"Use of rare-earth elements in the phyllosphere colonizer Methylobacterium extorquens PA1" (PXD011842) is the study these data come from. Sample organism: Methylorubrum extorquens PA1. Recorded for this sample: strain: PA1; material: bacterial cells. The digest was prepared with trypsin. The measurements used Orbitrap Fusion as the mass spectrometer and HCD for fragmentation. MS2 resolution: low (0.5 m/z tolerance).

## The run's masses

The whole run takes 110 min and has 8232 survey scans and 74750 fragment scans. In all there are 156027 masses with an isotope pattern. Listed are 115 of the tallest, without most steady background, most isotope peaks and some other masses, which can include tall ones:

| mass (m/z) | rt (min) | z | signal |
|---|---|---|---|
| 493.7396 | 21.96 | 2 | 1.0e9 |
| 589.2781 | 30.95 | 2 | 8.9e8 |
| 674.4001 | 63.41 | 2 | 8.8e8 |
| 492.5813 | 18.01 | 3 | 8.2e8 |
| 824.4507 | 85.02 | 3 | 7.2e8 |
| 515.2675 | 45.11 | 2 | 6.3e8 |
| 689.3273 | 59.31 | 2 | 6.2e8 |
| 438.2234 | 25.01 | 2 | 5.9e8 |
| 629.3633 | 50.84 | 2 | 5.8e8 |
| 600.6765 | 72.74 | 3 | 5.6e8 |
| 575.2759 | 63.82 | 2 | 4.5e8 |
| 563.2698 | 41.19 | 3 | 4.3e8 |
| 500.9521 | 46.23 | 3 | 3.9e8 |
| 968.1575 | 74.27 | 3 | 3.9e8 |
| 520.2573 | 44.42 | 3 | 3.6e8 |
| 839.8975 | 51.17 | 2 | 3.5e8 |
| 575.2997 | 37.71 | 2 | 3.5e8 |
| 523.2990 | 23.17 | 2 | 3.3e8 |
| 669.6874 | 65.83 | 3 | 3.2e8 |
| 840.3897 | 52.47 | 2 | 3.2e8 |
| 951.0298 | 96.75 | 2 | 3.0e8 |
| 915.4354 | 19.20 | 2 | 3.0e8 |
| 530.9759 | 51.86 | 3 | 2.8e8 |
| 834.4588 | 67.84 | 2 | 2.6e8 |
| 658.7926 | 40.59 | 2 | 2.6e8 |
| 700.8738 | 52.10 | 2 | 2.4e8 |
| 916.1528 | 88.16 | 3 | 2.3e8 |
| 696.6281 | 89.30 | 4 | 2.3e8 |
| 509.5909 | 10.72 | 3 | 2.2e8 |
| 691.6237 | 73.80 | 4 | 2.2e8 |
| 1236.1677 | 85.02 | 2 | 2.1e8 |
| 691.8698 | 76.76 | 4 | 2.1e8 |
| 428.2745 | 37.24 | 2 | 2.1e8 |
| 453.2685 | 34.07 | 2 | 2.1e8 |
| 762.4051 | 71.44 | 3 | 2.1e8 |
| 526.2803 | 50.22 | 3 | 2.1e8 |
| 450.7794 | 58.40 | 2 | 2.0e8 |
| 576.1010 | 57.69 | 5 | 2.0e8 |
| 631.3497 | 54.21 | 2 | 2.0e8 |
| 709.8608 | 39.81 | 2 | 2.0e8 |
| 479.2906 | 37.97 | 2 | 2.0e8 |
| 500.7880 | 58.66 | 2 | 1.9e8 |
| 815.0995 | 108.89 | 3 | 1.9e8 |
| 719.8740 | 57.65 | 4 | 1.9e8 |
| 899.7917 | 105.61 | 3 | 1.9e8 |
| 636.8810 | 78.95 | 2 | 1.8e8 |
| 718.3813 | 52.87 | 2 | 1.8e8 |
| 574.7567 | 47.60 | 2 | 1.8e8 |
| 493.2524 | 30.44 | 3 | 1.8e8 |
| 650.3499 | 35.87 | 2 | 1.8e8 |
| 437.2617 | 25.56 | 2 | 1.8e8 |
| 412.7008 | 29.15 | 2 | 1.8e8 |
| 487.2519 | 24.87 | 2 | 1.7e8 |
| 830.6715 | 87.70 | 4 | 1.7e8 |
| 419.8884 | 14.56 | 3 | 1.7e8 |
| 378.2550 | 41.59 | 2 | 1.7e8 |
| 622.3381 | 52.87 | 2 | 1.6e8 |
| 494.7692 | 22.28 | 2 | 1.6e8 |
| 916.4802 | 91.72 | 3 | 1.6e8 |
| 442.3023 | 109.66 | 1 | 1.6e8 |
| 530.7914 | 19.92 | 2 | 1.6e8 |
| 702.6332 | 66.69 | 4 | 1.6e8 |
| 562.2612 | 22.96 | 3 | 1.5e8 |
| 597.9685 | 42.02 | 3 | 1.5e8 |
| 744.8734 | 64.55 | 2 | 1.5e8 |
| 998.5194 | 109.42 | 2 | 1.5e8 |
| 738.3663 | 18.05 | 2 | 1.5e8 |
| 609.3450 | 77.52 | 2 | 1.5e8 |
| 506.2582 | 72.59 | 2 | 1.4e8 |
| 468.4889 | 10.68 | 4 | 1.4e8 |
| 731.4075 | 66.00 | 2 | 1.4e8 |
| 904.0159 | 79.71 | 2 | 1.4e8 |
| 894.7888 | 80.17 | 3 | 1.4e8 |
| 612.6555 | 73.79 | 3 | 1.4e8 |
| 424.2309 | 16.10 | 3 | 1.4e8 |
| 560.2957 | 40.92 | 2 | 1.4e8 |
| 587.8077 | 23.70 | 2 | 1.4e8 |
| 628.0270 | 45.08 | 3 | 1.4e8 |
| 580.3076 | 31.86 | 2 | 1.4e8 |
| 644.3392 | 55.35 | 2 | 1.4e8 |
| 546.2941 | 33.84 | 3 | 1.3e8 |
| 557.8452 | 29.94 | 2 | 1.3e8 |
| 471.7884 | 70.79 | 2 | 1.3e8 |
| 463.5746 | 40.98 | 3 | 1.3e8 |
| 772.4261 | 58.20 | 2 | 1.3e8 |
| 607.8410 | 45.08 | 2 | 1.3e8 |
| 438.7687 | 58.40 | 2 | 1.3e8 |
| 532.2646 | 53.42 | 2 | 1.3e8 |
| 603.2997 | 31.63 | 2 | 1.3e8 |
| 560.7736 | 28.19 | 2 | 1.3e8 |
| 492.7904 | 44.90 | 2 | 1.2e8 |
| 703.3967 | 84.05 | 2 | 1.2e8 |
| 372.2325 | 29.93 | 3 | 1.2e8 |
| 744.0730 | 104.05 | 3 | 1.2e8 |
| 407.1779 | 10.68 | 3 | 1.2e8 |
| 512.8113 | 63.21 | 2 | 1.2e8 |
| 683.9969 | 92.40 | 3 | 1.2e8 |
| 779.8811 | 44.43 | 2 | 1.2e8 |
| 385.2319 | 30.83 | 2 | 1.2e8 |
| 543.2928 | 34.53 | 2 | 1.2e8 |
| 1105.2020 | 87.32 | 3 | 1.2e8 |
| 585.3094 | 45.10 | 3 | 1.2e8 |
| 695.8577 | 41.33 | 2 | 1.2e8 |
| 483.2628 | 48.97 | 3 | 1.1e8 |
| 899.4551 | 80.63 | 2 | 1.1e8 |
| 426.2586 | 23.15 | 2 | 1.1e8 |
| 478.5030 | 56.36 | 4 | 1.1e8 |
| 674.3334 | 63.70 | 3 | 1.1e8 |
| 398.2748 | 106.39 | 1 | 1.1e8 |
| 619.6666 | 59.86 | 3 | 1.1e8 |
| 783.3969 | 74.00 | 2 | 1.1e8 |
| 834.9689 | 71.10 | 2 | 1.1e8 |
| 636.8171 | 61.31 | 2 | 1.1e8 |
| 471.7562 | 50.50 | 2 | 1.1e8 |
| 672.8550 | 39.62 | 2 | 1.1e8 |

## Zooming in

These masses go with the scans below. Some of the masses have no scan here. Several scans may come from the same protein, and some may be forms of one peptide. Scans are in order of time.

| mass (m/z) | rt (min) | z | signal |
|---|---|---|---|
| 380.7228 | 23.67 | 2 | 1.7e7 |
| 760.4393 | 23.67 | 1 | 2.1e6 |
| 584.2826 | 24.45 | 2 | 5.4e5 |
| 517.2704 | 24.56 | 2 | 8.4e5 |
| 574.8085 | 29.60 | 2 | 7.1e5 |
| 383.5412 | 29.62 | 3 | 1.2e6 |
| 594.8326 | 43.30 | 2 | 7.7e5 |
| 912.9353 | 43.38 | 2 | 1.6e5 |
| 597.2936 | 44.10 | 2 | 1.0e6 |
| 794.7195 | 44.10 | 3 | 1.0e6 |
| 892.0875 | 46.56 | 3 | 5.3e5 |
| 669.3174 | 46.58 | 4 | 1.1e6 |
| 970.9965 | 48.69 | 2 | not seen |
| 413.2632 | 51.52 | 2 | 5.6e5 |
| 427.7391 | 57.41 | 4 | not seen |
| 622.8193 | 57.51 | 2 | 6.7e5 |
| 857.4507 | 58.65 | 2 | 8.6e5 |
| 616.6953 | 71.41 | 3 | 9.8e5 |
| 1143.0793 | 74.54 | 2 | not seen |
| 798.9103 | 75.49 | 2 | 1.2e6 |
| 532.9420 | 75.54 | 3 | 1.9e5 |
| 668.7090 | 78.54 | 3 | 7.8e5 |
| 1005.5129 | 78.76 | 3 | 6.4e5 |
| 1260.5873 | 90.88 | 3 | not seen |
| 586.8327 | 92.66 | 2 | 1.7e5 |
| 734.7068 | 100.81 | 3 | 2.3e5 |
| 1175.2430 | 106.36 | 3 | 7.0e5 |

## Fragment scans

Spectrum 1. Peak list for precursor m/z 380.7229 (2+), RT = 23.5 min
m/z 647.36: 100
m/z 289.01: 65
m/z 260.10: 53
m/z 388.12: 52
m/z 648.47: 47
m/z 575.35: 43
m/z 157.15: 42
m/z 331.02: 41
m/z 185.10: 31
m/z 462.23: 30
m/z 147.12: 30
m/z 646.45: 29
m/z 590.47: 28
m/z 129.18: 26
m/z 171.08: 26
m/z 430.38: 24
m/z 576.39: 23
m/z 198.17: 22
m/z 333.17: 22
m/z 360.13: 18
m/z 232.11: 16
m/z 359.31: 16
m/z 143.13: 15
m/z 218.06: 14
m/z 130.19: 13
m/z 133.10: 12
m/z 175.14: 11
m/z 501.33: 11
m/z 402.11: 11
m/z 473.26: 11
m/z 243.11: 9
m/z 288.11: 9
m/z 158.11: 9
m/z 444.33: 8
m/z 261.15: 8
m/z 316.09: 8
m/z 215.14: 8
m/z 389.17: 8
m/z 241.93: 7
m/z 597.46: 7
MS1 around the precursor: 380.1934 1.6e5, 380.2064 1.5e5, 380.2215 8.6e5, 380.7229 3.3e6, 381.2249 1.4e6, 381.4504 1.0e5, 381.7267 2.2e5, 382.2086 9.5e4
Peptide matches:
- IGC(+57.02)AVIK 0.99
From: Superoxide dismutase [Cu-Zn] (KEC54_24115, A0AAX3WN25, Methylorubrum extorquens)
Peak annotations:
147.12,y1
260.10,y2
359.31,y3
430.38,y4
590.47,y5
647.36,y6
171.08,b2
331.02,b3
402.11,b4
501.33,b5
129.18,y1-18
243.11,y2-17
597.46,b6-17
143.13,a2
648.47,y6 iso1

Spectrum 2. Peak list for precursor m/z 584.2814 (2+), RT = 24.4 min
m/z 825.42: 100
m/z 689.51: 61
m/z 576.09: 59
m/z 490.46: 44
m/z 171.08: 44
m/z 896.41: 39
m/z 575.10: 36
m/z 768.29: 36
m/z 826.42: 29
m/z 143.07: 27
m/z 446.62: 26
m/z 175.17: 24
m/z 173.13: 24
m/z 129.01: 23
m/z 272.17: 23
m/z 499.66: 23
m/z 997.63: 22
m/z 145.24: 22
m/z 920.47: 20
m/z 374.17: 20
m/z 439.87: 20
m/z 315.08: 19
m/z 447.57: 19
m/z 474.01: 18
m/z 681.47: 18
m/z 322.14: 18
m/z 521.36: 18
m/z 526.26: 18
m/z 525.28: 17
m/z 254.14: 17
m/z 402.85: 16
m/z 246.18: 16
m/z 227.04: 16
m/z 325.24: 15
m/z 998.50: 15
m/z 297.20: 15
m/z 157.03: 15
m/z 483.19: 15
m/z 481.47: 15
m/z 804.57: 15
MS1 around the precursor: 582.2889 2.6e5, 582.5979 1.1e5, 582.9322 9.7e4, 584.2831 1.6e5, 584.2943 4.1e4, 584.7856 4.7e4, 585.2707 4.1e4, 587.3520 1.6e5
Peptide matches:
- VATAGSC(+57.02)FAQR 0.99
From: GSCFA domain-containing protein (KEC54_27600, A0AAX3WEL6, Methylorubrum extorquens)
Peak annotations:
175.17,y1
374.17,y3
521.36,y4
768.29,y6
825.42,y7
896.41,y8
171.08,b2
272.17,b3
157.03,y1-18
439.87,y8-18(2+)
490.46,y9-18(2+)
254.14,b3-18
325.24,b4-18
143.07,a2
575.10,precursor-18(2+)
576.09,precursor-17(2+)
826.42,y7 iso1

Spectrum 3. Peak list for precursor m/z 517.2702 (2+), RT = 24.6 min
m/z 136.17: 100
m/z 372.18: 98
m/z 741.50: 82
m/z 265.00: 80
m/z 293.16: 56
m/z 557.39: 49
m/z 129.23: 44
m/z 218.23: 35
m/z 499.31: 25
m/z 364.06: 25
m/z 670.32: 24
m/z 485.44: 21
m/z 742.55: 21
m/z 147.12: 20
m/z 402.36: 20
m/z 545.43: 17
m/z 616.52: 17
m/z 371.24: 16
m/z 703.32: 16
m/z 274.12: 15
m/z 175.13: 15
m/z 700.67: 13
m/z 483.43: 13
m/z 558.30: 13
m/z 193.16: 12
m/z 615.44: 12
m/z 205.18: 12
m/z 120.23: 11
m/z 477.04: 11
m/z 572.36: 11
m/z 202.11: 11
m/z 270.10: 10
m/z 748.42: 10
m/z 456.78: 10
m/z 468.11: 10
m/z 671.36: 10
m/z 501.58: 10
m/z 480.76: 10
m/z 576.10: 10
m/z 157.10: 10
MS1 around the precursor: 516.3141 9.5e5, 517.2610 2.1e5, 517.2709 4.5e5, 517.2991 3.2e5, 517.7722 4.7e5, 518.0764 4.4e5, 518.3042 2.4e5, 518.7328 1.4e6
Peptide matches:
- YEALGQPGAK 0.99
From: a variant or close relative of CDP-glucose 4,6-dehydratase (Mchl_0806, B7L0K2, Methylorubrum extorquens)
Peak annotations:
147.12,y1
218.23,y2
372.18,y4
557.39,y6
670.32,y7
741.50,y8
371.24,y8(2+)
293.16,b2
364.06,b3
477.04,b4
129.23,y1-18
265.00,a2
558.30,y6 iso1
671.36,y7 iso1
742.55,y8 iso1

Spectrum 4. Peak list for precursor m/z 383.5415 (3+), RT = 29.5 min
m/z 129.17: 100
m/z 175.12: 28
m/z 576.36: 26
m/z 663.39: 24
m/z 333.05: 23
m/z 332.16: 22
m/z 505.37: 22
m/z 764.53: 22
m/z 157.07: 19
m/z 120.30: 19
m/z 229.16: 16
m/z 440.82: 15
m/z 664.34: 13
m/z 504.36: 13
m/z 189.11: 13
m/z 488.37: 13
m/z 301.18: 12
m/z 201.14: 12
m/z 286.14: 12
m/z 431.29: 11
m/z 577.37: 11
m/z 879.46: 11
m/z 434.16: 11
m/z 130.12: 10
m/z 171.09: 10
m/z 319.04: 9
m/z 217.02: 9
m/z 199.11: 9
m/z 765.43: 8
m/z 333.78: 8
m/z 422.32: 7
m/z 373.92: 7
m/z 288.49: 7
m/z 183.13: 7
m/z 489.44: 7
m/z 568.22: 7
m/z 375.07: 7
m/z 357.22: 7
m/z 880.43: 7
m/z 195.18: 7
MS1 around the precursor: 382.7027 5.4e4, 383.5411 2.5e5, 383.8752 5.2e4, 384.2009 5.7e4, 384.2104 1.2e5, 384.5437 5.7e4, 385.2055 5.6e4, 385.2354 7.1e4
Peptide matches:
- GVLDTSAAMKR 0.90
Peak annotations:
175.12,y1
434.16,y3
505.37,y4
576.36,y5
663.39,y6
332.16,y6(2+)
764.53,y7
879.46,y8
286.14,y2-17
373.92,y7-18(2+)
431.29,y8-18(2+)
129.17,a2
357.22,a4
157.07,b2 or y1-18
577.37,y5 iso1
664.34,y6 iso1
765.43,y7 iso1
880.43,y8 iso1

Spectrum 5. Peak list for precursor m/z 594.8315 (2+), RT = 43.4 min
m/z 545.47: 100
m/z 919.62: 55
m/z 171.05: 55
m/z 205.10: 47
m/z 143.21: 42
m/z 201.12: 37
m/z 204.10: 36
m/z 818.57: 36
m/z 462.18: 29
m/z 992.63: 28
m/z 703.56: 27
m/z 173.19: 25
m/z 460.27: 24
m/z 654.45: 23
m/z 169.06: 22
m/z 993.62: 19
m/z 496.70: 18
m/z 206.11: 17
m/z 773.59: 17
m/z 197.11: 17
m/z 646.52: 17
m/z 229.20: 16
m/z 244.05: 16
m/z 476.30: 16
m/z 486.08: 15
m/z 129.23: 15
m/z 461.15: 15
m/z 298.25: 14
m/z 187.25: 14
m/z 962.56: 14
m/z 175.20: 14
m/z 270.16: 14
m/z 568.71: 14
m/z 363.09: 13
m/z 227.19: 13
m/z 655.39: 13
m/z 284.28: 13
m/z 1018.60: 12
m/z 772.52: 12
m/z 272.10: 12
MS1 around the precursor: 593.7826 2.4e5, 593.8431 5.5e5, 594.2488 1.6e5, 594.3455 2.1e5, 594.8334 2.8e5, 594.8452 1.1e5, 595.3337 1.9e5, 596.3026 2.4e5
Peptide matches:
- AVVTDGGIITSR 0.99
From: Type 1 glutamine amidotransferase (KEC54_04405, A0AAX3WKA5, Methylorubrum extorquens)
Peak annotations:
175.20,y1
476.30,y4
646.52,y6
703.56,y7
818.57,y8
919.62,y9
460.27,y9(2+)
1018.60,y10
171.05,b2
270.16,b3
143.21,a2

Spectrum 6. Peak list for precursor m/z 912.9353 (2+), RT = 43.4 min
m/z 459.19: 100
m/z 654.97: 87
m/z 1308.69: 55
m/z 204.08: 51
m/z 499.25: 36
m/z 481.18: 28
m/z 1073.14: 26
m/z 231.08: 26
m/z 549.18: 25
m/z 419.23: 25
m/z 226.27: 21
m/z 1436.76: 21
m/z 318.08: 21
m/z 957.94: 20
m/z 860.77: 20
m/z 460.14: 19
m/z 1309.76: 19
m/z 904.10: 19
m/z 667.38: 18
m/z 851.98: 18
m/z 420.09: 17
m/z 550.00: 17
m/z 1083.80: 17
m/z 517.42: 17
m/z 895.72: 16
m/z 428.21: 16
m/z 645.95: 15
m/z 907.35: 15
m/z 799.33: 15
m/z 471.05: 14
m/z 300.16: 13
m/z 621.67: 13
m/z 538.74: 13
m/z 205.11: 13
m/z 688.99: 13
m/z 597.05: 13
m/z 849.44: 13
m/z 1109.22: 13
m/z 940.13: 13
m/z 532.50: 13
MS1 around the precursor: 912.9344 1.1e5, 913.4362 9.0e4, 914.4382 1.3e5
Peptide matches:
- TESAGAPQTYESAITNGK 0.90
From: Superoxide dismutase [Cu-Zn] (KEC54_24115, A0AAX3WN25, Methylorubrum extorquens)
Peak annotations:
204.08,y2
419.23,y4
532.50,y5
1308.69,y12
654.97,y12(2+)
1436.76,y14
231.08,b2
517.42,b6
645.95,y12-18(2+)
428.21,b5-18
499.25,b6-18
300.16,b3-18 or y3-18
318.08,y3 or b3
904.10,precursor-18(2+)
1309.76,y12 iso1

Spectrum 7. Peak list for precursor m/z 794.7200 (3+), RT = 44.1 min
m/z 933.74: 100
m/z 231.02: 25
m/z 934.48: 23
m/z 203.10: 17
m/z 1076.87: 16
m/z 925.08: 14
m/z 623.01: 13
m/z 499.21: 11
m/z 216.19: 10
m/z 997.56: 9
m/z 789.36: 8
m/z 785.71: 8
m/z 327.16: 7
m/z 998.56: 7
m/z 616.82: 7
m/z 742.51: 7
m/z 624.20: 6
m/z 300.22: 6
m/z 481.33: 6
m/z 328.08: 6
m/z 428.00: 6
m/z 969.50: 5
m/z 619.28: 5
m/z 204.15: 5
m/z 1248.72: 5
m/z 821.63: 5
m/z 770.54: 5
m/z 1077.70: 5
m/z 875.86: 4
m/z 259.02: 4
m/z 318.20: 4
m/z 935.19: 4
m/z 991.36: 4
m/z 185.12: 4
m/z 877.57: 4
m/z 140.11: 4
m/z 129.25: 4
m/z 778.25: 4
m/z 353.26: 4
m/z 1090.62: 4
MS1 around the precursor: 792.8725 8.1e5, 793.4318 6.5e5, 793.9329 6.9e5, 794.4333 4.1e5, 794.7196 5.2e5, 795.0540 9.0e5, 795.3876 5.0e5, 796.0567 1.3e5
Peptide matches:
- TESAGAPQTYESAITNGKGDSIGK 0.90
From: Superoxide dismutase [Cu-Zn] (KEC54_24115, A0AAX3WN25, Methylorubrum extorquens)
Peak annotations:
770.54,y15(2+)
933.74,y18(2+)
623.01,y18(3+)
997.56,y20(2+)
1076.87,y22(2+)
231.02,b2
318.20,b3
742.51,b8
129.25,y1-18
499.21,b6-18
203.10,a2

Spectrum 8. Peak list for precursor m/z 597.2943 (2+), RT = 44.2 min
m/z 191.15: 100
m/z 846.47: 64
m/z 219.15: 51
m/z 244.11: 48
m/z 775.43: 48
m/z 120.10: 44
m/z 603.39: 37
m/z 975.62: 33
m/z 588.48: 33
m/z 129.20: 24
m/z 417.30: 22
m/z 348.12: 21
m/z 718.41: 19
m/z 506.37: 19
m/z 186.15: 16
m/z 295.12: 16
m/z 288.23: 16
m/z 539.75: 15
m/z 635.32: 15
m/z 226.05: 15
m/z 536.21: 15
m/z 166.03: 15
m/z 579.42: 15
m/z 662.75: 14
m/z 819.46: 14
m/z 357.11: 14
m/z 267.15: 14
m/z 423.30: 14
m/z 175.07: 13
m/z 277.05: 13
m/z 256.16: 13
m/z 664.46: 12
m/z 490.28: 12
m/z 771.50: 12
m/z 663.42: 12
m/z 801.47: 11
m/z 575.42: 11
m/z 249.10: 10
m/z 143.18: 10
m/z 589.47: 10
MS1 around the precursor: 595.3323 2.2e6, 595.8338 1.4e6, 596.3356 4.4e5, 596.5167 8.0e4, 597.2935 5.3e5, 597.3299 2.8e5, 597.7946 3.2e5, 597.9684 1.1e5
Peptide matches:
- AFEAGDSVEIR 0.99
From: CDP-glucose 4,6-dehydratase (Mchl_0806, B7L0K2, Methylorubrum extorquens)
Peak annotations:
175.07,y1
288.23,y2
417.30,y3
603.39,y5
718.41,y6
775.43,y7
846.47,y8
975.62,y9
219.15,b2
348.12,b3
191.15,a2
588.48,precursor-18(2+)
120.10,Imm-F

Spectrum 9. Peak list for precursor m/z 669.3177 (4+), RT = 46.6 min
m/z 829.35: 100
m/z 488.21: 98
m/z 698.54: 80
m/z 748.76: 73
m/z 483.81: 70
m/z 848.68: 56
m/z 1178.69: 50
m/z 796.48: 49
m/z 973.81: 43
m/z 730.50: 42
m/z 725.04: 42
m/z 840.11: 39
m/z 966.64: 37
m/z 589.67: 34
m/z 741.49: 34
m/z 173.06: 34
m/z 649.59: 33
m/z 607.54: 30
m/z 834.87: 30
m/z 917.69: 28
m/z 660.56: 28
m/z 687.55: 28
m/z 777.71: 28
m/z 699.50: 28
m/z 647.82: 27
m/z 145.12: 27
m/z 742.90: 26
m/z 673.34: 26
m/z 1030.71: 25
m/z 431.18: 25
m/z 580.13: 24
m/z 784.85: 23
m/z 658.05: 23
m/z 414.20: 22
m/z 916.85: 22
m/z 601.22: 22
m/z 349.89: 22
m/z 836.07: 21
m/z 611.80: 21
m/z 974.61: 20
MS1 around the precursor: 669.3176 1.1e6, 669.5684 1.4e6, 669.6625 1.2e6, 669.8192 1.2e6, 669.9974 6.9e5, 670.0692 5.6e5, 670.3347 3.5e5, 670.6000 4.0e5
Peptide matches:
- DGDGSALIIHANEDDHTSQPIGGAGAR 0.90
From: Superoxide dismutase [Cu-Zn] (KEC54_24115, A0AAX3WN25, Methylorubrum extorquens)
Peak annotations:
431.18,y5
488.21,y6
601.22,y7
698.54,y8
349.89,y8(2+)
848.68,y17(2+)
916.85,y18(2+)
611.80,y18(3+)
973.81,y19(2+)
649.59,y19(3+)
725.04,y21(3+)
777.71,y23(3+)
796.48,y24(3+)
834.87,y25(3+)
173.06,b2
145.12,a2
748.76,y22(3+) or b22(3+)
699.50,y8 iso1

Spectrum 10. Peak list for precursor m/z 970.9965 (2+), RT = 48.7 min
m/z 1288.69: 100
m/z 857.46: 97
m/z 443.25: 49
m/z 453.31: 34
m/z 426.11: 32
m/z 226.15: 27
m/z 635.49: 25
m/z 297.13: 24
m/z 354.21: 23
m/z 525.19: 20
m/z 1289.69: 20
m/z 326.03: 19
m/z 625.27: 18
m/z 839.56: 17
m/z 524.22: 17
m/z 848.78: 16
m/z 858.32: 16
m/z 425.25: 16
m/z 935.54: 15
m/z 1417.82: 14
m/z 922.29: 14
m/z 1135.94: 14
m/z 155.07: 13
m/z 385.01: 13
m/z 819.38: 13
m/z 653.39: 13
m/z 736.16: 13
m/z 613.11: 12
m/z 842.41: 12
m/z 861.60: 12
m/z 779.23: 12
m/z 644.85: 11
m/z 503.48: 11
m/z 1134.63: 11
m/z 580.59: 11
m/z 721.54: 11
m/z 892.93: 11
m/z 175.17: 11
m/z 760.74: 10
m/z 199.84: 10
Peptide matches:
- VGAPGAAEPGGAAGFGAGAVTQK 0.90
From: PHB depolymerase family esterase (KEC54_08595, A0AAX3WJM4, Methylorubrum extorquens)
Peak annotations:
1134.63,y13
1288.69,y15
644.85,y15(2+)
1417.82,y16
857.46,y20(2+)
892.93,y21(2+)
453.31,b6
524.22,b7
653.39,b8
736.16,y17-18(2+)
635.49,b8-18
354.21,a5
425.25,a6
935.54,y10 or b12
1289.69,y15 iso1

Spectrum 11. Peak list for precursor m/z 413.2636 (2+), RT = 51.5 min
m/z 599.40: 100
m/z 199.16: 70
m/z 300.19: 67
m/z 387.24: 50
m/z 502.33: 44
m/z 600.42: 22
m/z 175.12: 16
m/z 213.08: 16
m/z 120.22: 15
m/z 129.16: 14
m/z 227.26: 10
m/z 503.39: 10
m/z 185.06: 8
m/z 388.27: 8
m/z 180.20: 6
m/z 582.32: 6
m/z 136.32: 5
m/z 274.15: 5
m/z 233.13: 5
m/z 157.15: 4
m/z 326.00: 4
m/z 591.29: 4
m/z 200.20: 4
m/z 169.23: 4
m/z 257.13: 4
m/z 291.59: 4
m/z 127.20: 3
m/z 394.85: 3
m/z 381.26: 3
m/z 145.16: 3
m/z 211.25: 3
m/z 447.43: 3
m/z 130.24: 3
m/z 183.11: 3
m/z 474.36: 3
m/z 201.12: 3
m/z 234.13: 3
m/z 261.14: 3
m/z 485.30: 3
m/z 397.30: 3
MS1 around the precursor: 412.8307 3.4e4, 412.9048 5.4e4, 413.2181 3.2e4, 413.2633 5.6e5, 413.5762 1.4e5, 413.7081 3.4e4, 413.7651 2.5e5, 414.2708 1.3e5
Peptide matches:
- LIPDIVR 0.95
From: CDP-glucose 4,6-dehydratase (Mchl_0806, B7L0K2, Methylorubrum extorquens)
Peak annotations:
175.12,y1
274.15,y2
387.24,y3
502.33,y4
599.40,y5
300.19,y5(2+)
227.26,b2
157.15,y1-18
485.30,y4-17
582.32,y5-17
199.16,a2
388.27,y3 iso1
503.39,y4 iso1
600.42,y5 iso1

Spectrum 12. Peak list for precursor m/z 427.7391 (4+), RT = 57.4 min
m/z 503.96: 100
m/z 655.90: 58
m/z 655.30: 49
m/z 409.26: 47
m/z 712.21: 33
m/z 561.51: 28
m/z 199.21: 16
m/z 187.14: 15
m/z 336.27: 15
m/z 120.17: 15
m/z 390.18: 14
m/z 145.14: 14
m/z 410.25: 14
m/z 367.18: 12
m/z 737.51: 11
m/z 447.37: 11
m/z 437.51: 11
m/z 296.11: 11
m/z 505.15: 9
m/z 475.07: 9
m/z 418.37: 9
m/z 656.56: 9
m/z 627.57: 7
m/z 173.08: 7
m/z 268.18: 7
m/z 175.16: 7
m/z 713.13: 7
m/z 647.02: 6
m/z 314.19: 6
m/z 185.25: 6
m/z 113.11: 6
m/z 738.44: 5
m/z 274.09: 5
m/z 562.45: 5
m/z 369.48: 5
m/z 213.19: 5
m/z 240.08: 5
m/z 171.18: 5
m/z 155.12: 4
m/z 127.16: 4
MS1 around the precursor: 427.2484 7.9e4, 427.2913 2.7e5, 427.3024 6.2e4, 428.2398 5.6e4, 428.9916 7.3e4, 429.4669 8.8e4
Peptide matches:
- ATLLGMDLRPHLGTGR 0.99
From: non-specific serine/threonine protein kinase (TK0001_0273, A0A2N9AHP1, Methylorubrum extorquens)
Peak annotations:
175.16,y1
390.18,y4
737.51,y7
447.37,y8(2+)
503.96,y9(2+)
336.27,y9(3+)
561.51,y10(2+)
418.37,y11(3+)
655.30,y12(2+)
437.51,y12(3+)
712.21,y13(2+)
475.07,y13(3+)
173.08,b2
155.12,b2-18
268.18,b3-18
145.14,a2
738.44,y7 iso1

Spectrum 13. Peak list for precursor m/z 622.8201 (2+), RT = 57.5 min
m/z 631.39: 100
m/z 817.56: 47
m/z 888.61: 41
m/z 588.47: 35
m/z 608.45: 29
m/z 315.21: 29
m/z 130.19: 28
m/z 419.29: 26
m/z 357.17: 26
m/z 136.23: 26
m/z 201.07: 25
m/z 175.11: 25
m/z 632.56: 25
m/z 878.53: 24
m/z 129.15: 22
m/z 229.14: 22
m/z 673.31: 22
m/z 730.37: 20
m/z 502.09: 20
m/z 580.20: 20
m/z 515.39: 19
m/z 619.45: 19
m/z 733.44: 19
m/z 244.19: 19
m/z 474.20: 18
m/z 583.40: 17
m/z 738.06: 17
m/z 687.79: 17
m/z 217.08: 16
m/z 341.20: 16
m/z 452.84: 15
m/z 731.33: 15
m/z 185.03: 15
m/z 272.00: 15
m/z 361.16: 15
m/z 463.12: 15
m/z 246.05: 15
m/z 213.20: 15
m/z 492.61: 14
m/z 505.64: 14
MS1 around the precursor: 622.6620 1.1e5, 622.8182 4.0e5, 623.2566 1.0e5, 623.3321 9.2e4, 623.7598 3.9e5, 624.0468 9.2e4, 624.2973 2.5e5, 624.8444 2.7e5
Peptide matches:
- IDQASVPDLMR 0.99
From: a variant or close relative of Acid phosphatase (TK0001_4431, A0A2N9AUP6, Methylorubrum extorquens)
Peak annotations:
175.11,y1
419.29,y3
631.39,y5
730.37,y6
817.56,y7
888.61,y8
229.14,b2
357.17,b3
515.39,b5
201.07,a2
632.56,y5 iso1

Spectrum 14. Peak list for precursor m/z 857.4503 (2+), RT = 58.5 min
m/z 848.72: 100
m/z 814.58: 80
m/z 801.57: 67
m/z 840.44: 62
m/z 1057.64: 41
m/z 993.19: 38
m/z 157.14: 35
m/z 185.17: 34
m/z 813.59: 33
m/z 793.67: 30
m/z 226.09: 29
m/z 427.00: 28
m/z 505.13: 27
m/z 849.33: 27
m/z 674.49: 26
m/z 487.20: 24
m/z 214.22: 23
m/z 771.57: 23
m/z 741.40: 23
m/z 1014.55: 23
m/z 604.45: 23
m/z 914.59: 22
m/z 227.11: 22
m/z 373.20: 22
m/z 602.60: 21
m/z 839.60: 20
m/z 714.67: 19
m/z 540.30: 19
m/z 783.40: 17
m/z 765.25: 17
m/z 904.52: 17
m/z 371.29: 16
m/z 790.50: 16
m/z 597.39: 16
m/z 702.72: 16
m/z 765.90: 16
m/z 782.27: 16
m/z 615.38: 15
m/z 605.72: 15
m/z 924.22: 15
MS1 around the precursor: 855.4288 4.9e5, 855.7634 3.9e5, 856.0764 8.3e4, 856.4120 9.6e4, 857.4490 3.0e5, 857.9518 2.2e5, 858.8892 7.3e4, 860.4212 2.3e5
Peptide matches:
- LAQGGETGPLWVTTQR 0.90
From: biotin--[biotin carboxyl-carrier protein] ligase (TK0001_5098, A0A2N9AWK4, Methylorubrum extorquens)
Peak annotations:
505.13,y4
604.45,y5
790.50,y6
1057.64,y9
185.17,b2
487.20,y4-18
157.14,a2
783.40,a9
848.72,precursor-18(2+)

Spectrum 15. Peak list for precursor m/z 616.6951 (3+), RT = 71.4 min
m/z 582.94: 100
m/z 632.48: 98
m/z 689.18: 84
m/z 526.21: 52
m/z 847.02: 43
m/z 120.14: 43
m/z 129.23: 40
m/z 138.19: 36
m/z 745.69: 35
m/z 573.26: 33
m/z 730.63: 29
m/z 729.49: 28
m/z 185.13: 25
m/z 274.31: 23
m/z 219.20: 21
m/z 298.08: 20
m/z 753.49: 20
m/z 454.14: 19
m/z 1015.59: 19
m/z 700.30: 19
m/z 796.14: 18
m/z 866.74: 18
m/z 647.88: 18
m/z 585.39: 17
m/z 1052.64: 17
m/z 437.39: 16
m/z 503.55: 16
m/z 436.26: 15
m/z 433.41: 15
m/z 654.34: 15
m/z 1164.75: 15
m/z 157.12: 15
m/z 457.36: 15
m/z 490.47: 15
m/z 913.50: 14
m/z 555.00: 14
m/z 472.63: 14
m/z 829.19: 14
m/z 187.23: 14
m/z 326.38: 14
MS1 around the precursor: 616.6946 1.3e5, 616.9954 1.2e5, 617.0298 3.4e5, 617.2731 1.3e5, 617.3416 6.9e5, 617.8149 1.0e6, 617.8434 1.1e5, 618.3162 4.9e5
Peptide matches:
- GVTTLLVLGQHGVIGEVR 0.99
From: non-specific serine/threonine protein kinase (TK0001_0273, A0A2N9AHP1, Methylorubrum extorquens)
Peak annotations:
274.31,y2
573.26,y5
729.49,y7
866.74,y8
526.21,y10(2+)
1164.75,y11
582.94,y11(2+)
632.48,y12(2+)
689.18,y13(2+)
745.69,y14(2+)
796.14,y15(2+)
157.12,b2
585.39,b6
129.23,a2

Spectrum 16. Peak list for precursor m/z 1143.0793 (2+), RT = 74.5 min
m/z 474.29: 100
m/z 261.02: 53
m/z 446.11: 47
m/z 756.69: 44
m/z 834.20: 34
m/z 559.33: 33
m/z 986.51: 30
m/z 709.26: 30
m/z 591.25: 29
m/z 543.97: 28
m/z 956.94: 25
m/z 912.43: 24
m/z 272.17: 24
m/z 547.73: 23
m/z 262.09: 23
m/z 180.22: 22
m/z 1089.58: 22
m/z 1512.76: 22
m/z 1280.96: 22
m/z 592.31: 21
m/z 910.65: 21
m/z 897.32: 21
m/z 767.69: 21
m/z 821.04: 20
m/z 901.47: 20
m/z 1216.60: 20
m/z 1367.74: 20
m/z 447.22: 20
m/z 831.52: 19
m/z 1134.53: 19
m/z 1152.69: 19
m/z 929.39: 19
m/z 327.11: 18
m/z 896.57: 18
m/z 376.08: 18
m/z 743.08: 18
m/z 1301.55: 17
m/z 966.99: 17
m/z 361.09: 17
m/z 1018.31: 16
Peptide matches: unknown

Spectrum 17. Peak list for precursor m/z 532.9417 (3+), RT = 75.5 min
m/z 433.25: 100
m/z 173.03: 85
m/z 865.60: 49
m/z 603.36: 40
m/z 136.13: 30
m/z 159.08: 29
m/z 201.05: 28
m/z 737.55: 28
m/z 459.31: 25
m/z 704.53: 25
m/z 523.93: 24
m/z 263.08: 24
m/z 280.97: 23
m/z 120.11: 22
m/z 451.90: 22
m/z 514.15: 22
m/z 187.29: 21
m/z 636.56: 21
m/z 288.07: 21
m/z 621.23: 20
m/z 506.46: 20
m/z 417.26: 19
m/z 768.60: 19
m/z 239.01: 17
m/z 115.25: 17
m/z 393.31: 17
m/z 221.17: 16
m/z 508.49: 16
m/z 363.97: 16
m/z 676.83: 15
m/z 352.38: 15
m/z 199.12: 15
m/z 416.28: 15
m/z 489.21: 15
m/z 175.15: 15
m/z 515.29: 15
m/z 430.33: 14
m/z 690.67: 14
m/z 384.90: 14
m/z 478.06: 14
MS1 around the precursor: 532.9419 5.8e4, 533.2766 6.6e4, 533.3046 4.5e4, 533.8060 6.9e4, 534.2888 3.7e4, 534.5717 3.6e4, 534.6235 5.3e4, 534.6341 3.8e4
Peptide matches:
- SLYVTLSETADELR 0.99
From: non-specific serine/threonine protein kinase (TK0001_0273, A0A2N9AHP1, Methylorubrum extorquens)
Peak annotations:
175.15,y1
288.07,y2
603.36,y5
704.53,y6
201.05,b2
173.03,a2
417.26,y3 or y7(2+)
136.13,Imm-Y

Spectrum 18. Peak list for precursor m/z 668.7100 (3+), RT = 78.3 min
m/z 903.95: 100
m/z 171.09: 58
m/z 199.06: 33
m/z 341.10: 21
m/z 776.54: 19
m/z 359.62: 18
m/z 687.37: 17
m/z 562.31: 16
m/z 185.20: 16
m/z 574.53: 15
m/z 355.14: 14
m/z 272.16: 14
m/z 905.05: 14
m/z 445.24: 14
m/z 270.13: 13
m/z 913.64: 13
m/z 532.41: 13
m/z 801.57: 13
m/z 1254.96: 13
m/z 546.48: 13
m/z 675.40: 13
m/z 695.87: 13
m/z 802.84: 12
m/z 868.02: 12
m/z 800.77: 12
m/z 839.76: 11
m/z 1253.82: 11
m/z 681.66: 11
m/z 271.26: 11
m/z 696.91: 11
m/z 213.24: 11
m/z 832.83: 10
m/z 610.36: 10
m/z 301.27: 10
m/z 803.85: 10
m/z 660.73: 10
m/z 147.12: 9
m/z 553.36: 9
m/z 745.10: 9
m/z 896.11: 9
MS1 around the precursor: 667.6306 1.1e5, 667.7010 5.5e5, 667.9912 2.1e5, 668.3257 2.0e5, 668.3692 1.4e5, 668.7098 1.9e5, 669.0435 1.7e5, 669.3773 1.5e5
Peptide matches:
- VVAAIC(+57.02)HGPWLLIEAGAVK 0.99
From: Type 1 glutamine amidotransferase (KEC54_04405, A0AAX3WKA5, Methylorubrum extorquens)
Peak annotations:
147.12,y1
445.24,y5
574.53,y6
687.37,y7
913.64,y9
1253.82,y12
695.87,y13(2+)
832.83,y15(2+)
868.02,y16(2+)
903.95,y17(2+)
199.06,b2
270.13,b3
341.10,b4
546.48,b10(2+)
171.09,a2

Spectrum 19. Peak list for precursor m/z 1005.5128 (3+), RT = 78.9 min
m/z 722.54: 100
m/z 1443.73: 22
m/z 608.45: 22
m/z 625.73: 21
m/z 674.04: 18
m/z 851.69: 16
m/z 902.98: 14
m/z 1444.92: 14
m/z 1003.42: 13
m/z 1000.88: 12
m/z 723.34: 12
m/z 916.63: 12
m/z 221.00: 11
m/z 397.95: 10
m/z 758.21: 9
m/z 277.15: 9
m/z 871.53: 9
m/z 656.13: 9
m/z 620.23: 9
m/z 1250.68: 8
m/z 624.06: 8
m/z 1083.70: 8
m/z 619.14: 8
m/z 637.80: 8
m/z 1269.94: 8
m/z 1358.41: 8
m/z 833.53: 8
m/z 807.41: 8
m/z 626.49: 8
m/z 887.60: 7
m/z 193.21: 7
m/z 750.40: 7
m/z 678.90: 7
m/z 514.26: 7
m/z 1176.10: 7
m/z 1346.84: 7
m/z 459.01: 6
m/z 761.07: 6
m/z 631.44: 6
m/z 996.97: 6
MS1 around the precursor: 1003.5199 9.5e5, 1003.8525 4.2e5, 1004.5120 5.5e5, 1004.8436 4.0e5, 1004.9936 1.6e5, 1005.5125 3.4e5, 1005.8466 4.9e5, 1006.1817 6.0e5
Peptide matches:
- GYLSEEATPNLVAILPPPPAGHSAAEAADR 0.60
From: Acid phosphatase (TK0001_4431, A0A2N9AUP6, Methylorubrum extorquens), if the peptide is right
Peak annotations:
625.73,y13(2+)
1346.84,y14
674.04,y14(2+)
1443.73,y15
722.54,y15(2+)
221.00,b2
750.40,b7
637.80,b12(2+)
833.53,b8-18
193.21,a2
1444.92,y15 iso1

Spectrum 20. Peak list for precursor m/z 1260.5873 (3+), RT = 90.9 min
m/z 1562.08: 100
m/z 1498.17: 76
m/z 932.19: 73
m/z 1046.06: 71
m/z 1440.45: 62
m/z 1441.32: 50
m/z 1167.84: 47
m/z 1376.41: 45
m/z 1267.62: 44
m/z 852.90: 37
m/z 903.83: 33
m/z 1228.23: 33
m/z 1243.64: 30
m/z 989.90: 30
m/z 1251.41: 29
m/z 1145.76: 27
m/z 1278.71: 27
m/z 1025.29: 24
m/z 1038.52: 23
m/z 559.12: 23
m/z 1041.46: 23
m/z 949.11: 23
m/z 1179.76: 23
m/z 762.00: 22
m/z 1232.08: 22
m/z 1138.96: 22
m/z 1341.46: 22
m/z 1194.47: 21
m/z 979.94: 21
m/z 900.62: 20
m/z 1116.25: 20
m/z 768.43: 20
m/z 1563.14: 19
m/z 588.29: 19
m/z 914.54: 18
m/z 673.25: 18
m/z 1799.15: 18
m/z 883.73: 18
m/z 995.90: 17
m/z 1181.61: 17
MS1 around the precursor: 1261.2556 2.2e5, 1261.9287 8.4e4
Peptide matches:
- LAEC(+57.02)LAGADGAAFAEGWNLGPADEDC(+57.02)RPVSYLVER 0.90
From: CDP-glucose 4,6-dehydratase (Mchl_0806, B7L0K2, Methylorubrum extorquens)
Peak annotations:
1278.71,y10
762.00,y12(2+)
903.83,y15(2+)
932.19,y16(2+)
1138.96,y19(2+)
1376.41,y24(2+)
1440.45,y26(2+)
1498.17,y27(2+)
1562.08,y29(2+)
1041.46,y29(3+)
1194.47,b24(2+)
1251.41,b25(2+)
768.43,b8-18

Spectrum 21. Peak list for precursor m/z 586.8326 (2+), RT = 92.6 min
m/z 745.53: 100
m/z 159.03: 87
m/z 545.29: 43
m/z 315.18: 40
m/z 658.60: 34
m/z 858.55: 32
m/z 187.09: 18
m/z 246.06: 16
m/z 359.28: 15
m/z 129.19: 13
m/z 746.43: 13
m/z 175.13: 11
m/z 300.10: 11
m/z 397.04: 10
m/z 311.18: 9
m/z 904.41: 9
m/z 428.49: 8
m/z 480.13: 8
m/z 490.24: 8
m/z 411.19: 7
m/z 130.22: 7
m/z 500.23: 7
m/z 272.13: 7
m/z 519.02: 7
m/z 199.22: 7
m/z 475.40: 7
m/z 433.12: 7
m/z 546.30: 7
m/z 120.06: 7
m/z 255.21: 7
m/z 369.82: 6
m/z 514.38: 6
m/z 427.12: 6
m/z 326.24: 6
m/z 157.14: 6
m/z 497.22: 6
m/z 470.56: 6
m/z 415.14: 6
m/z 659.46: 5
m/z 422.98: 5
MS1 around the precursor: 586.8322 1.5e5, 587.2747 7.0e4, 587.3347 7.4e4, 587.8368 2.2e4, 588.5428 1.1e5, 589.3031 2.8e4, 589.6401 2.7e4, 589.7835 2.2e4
Peptide matches:
- GAWLSLWLAR 0.99
From: CDP-glucose 4,6-dehydratase (Mchl_0806, B7L0K2, Methylorubrum extorquens)
Peak annotations:
175.13,y1
246.06,y2
359.28,y3
545.29,y4
658.60,y5
745.53,y6
858.55,y7
129.19,b2
315.18,b3
428.49,b4
157.14,y1-18
497.22,b5-18
159.03,Imm-W
546.30,y4 iso1
659.46,y5 iso1
746.43,y6 iso1

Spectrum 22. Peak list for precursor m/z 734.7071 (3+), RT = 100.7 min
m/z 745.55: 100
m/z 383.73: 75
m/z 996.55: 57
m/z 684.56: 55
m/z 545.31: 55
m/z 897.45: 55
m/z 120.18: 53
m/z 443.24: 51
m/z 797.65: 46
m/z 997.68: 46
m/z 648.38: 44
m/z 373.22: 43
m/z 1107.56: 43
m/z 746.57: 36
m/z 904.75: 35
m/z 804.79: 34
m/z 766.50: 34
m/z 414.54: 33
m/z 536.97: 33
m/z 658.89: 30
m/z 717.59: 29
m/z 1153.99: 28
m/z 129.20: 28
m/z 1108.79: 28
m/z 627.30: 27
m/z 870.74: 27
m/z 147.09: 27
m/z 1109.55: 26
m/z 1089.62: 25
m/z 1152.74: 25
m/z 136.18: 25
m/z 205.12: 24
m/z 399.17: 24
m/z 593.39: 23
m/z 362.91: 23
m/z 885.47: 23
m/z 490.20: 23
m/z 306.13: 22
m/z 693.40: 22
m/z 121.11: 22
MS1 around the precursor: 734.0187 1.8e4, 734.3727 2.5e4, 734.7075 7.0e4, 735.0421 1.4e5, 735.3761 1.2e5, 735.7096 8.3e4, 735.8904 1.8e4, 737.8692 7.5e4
Peptide matches: not identified

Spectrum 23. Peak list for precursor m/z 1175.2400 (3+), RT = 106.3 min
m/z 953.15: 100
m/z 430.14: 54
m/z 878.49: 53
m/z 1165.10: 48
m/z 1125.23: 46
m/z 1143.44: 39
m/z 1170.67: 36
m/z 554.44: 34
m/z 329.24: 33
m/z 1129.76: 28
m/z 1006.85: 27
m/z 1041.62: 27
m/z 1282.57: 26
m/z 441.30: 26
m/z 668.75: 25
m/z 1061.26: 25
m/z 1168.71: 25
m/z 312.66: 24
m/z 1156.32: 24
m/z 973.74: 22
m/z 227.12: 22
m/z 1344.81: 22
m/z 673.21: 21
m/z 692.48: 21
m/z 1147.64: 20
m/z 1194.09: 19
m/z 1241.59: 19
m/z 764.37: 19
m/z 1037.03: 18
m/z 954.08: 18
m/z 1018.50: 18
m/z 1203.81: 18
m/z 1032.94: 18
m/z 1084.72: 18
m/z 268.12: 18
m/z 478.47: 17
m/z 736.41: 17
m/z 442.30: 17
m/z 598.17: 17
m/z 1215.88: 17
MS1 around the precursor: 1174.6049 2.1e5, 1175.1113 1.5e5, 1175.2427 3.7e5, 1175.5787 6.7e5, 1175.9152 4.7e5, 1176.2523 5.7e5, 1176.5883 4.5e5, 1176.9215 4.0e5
Peptide matches: no confident match

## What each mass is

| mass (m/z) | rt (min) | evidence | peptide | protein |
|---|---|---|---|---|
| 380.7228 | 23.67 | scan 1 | IGC(+57.02)AVIK | Superoxide dismutase [Cu-Zn] (A0AAX3WN25) |
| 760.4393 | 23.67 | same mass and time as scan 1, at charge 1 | IGC(+57.02)AVIK | Superoxide dismutase [Cu-Zn] (A0AAX3WN25) |
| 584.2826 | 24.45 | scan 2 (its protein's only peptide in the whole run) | VATAGSC(+57.02)FAQR | GSCFA domain-containing protein (A0AAX3WEL6) (rests on one peptide) |
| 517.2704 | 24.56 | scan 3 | YEALGQPGAK | a variant or close relative of CDP-glucose 4,6-dehydratase (B7L0K2) |
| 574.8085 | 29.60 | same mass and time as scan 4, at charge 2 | GVLDTSAAMKR | - |
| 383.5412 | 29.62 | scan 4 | GVLDTSAAMKR | - |
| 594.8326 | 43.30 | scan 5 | AVVTDGGIITSR | Type 1 glutamine amidotransferase (A0AAX3WKA5) |
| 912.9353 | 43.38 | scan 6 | TESAGAPQTYESAITNGK | Superoxide dismutase [Cu-Zn] (A0AAX3WN25) |
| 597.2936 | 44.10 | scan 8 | AFEAGDSVEIR | CDP-glucose 4,6-dehydratase (B7L0K2) |
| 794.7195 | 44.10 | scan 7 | TESAGAPQTYESAITNGKGDSIGK | Superoxide dismutase [Cu-Zn] (A0AAX3WN25) |
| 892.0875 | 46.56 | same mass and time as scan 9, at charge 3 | DGDGSALIIHANEDDHTSQPIGGAGAR | Superoxide dismutase [Cu-Zn] (A0AAX3WN25) |
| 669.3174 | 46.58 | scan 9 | DGDGSALIIHANEDDHTSQPIGGAGAR | Superoxide dismutase [Cu-Zn] (A0AAX3WN25) |
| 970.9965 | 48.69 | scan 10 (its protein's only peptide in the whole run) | VGAPGAAEPGGAAGFGAGAVTQK | PHB depolymerase family esterase (A0AAX3WJM4) (rests on one peptide) |
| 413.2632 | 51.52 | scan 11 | LIPDIVR | CDP-glucose 4,6-dehydratase (B7L0K2) |
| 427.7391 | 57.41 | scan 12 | ATLLGMDLRPHLGTGR | non-specific serine/threonine protein kinase (A0A2N9AHP1) |
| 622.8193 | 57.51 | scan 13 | IDQASVPDLMR | a variant or close relative of Acid phosphatase (A0A2N9AUP6) |
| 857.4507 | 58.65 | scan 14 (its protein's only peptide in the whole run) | LAQGGETGPLWVTTQR | biotin--[biotin carboxyl-carrier protein] ligase (A0A2N9AWK4) (rests on one peptide) |
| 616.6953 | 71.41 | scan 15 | GVTTLLVLGQHGVIGEVR | non-specific serine/threonine protein kinase (A0A2N9AHP1) |
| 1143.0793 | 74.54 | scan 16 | no label | - |
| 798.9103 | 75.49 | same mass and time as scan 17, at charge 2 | SLYVTLSETADELR | non-specific serine/threonine protein kinase (A0A2N9AHP1) |
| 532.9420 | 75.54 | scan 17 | SLYVTLSETADELR | non-specific serine/threonine protein kinase (A0A2N9AHP1) |
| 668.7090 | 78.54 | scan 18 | VVAAIC(+57.02)HGPWLLIEAGAVK | Type 1 glutamine amidotransferase (A0AAX3WKA5) |
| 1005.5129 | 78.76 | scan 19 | GYLSEEATPNLVAILPPPPAGHSAAEAADR (uncertain) | Acid phosphatase (A0A2N9AUP6), if the peptide is right |
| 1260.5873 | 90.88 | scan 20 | LAEC(+57.02)LAGADGAAFAEGWNLGPADEDC(+57.02)RPVSYLVER | CDP-glucose 4,6-dehydratase (B7L0K2) |
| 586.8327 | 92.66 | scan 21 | GAWLSLWLAR | CDP-glucose 4,6-dehydratase (B7L0K2) |
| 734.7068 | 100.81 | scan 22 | no label | - |
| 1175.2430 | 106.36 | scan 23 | no label | - |

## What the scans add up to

- Scans 1, 6, 7 and 9: 4 peptides of Superoxide dismutase [Cu-Zn] (KEC54_24115, A0AAX3WN25, Methylorubrum extorquens). These scans cover residues 47-70 and 168-201 of its 201 residues.
- Scans 3, 8, 11, 20 and 21: 5 peptides of CDP-glucose 4,6-dehydratase (Mchl_0806, B7L0K2, Methylorubrum extorquens) or of its close relatives.
- Scans 5 and 18: 2 peptides of Type 1 glutamine amidotransferase (KEC54_04405, A0AAX3WKA5, Methylorubrum extorquens). These scans cover residues 110-128 and 153-164 of its 192 residues.
- Scans 12, 15 and 17: 3 peptides of non-specific serine/threonine protein kinase (TK0001_0273, A0A2N9AHP1, Methylorubrum extorquens). These scans cover residues 67-80, 323-338 and 403-420 of its 508 residues.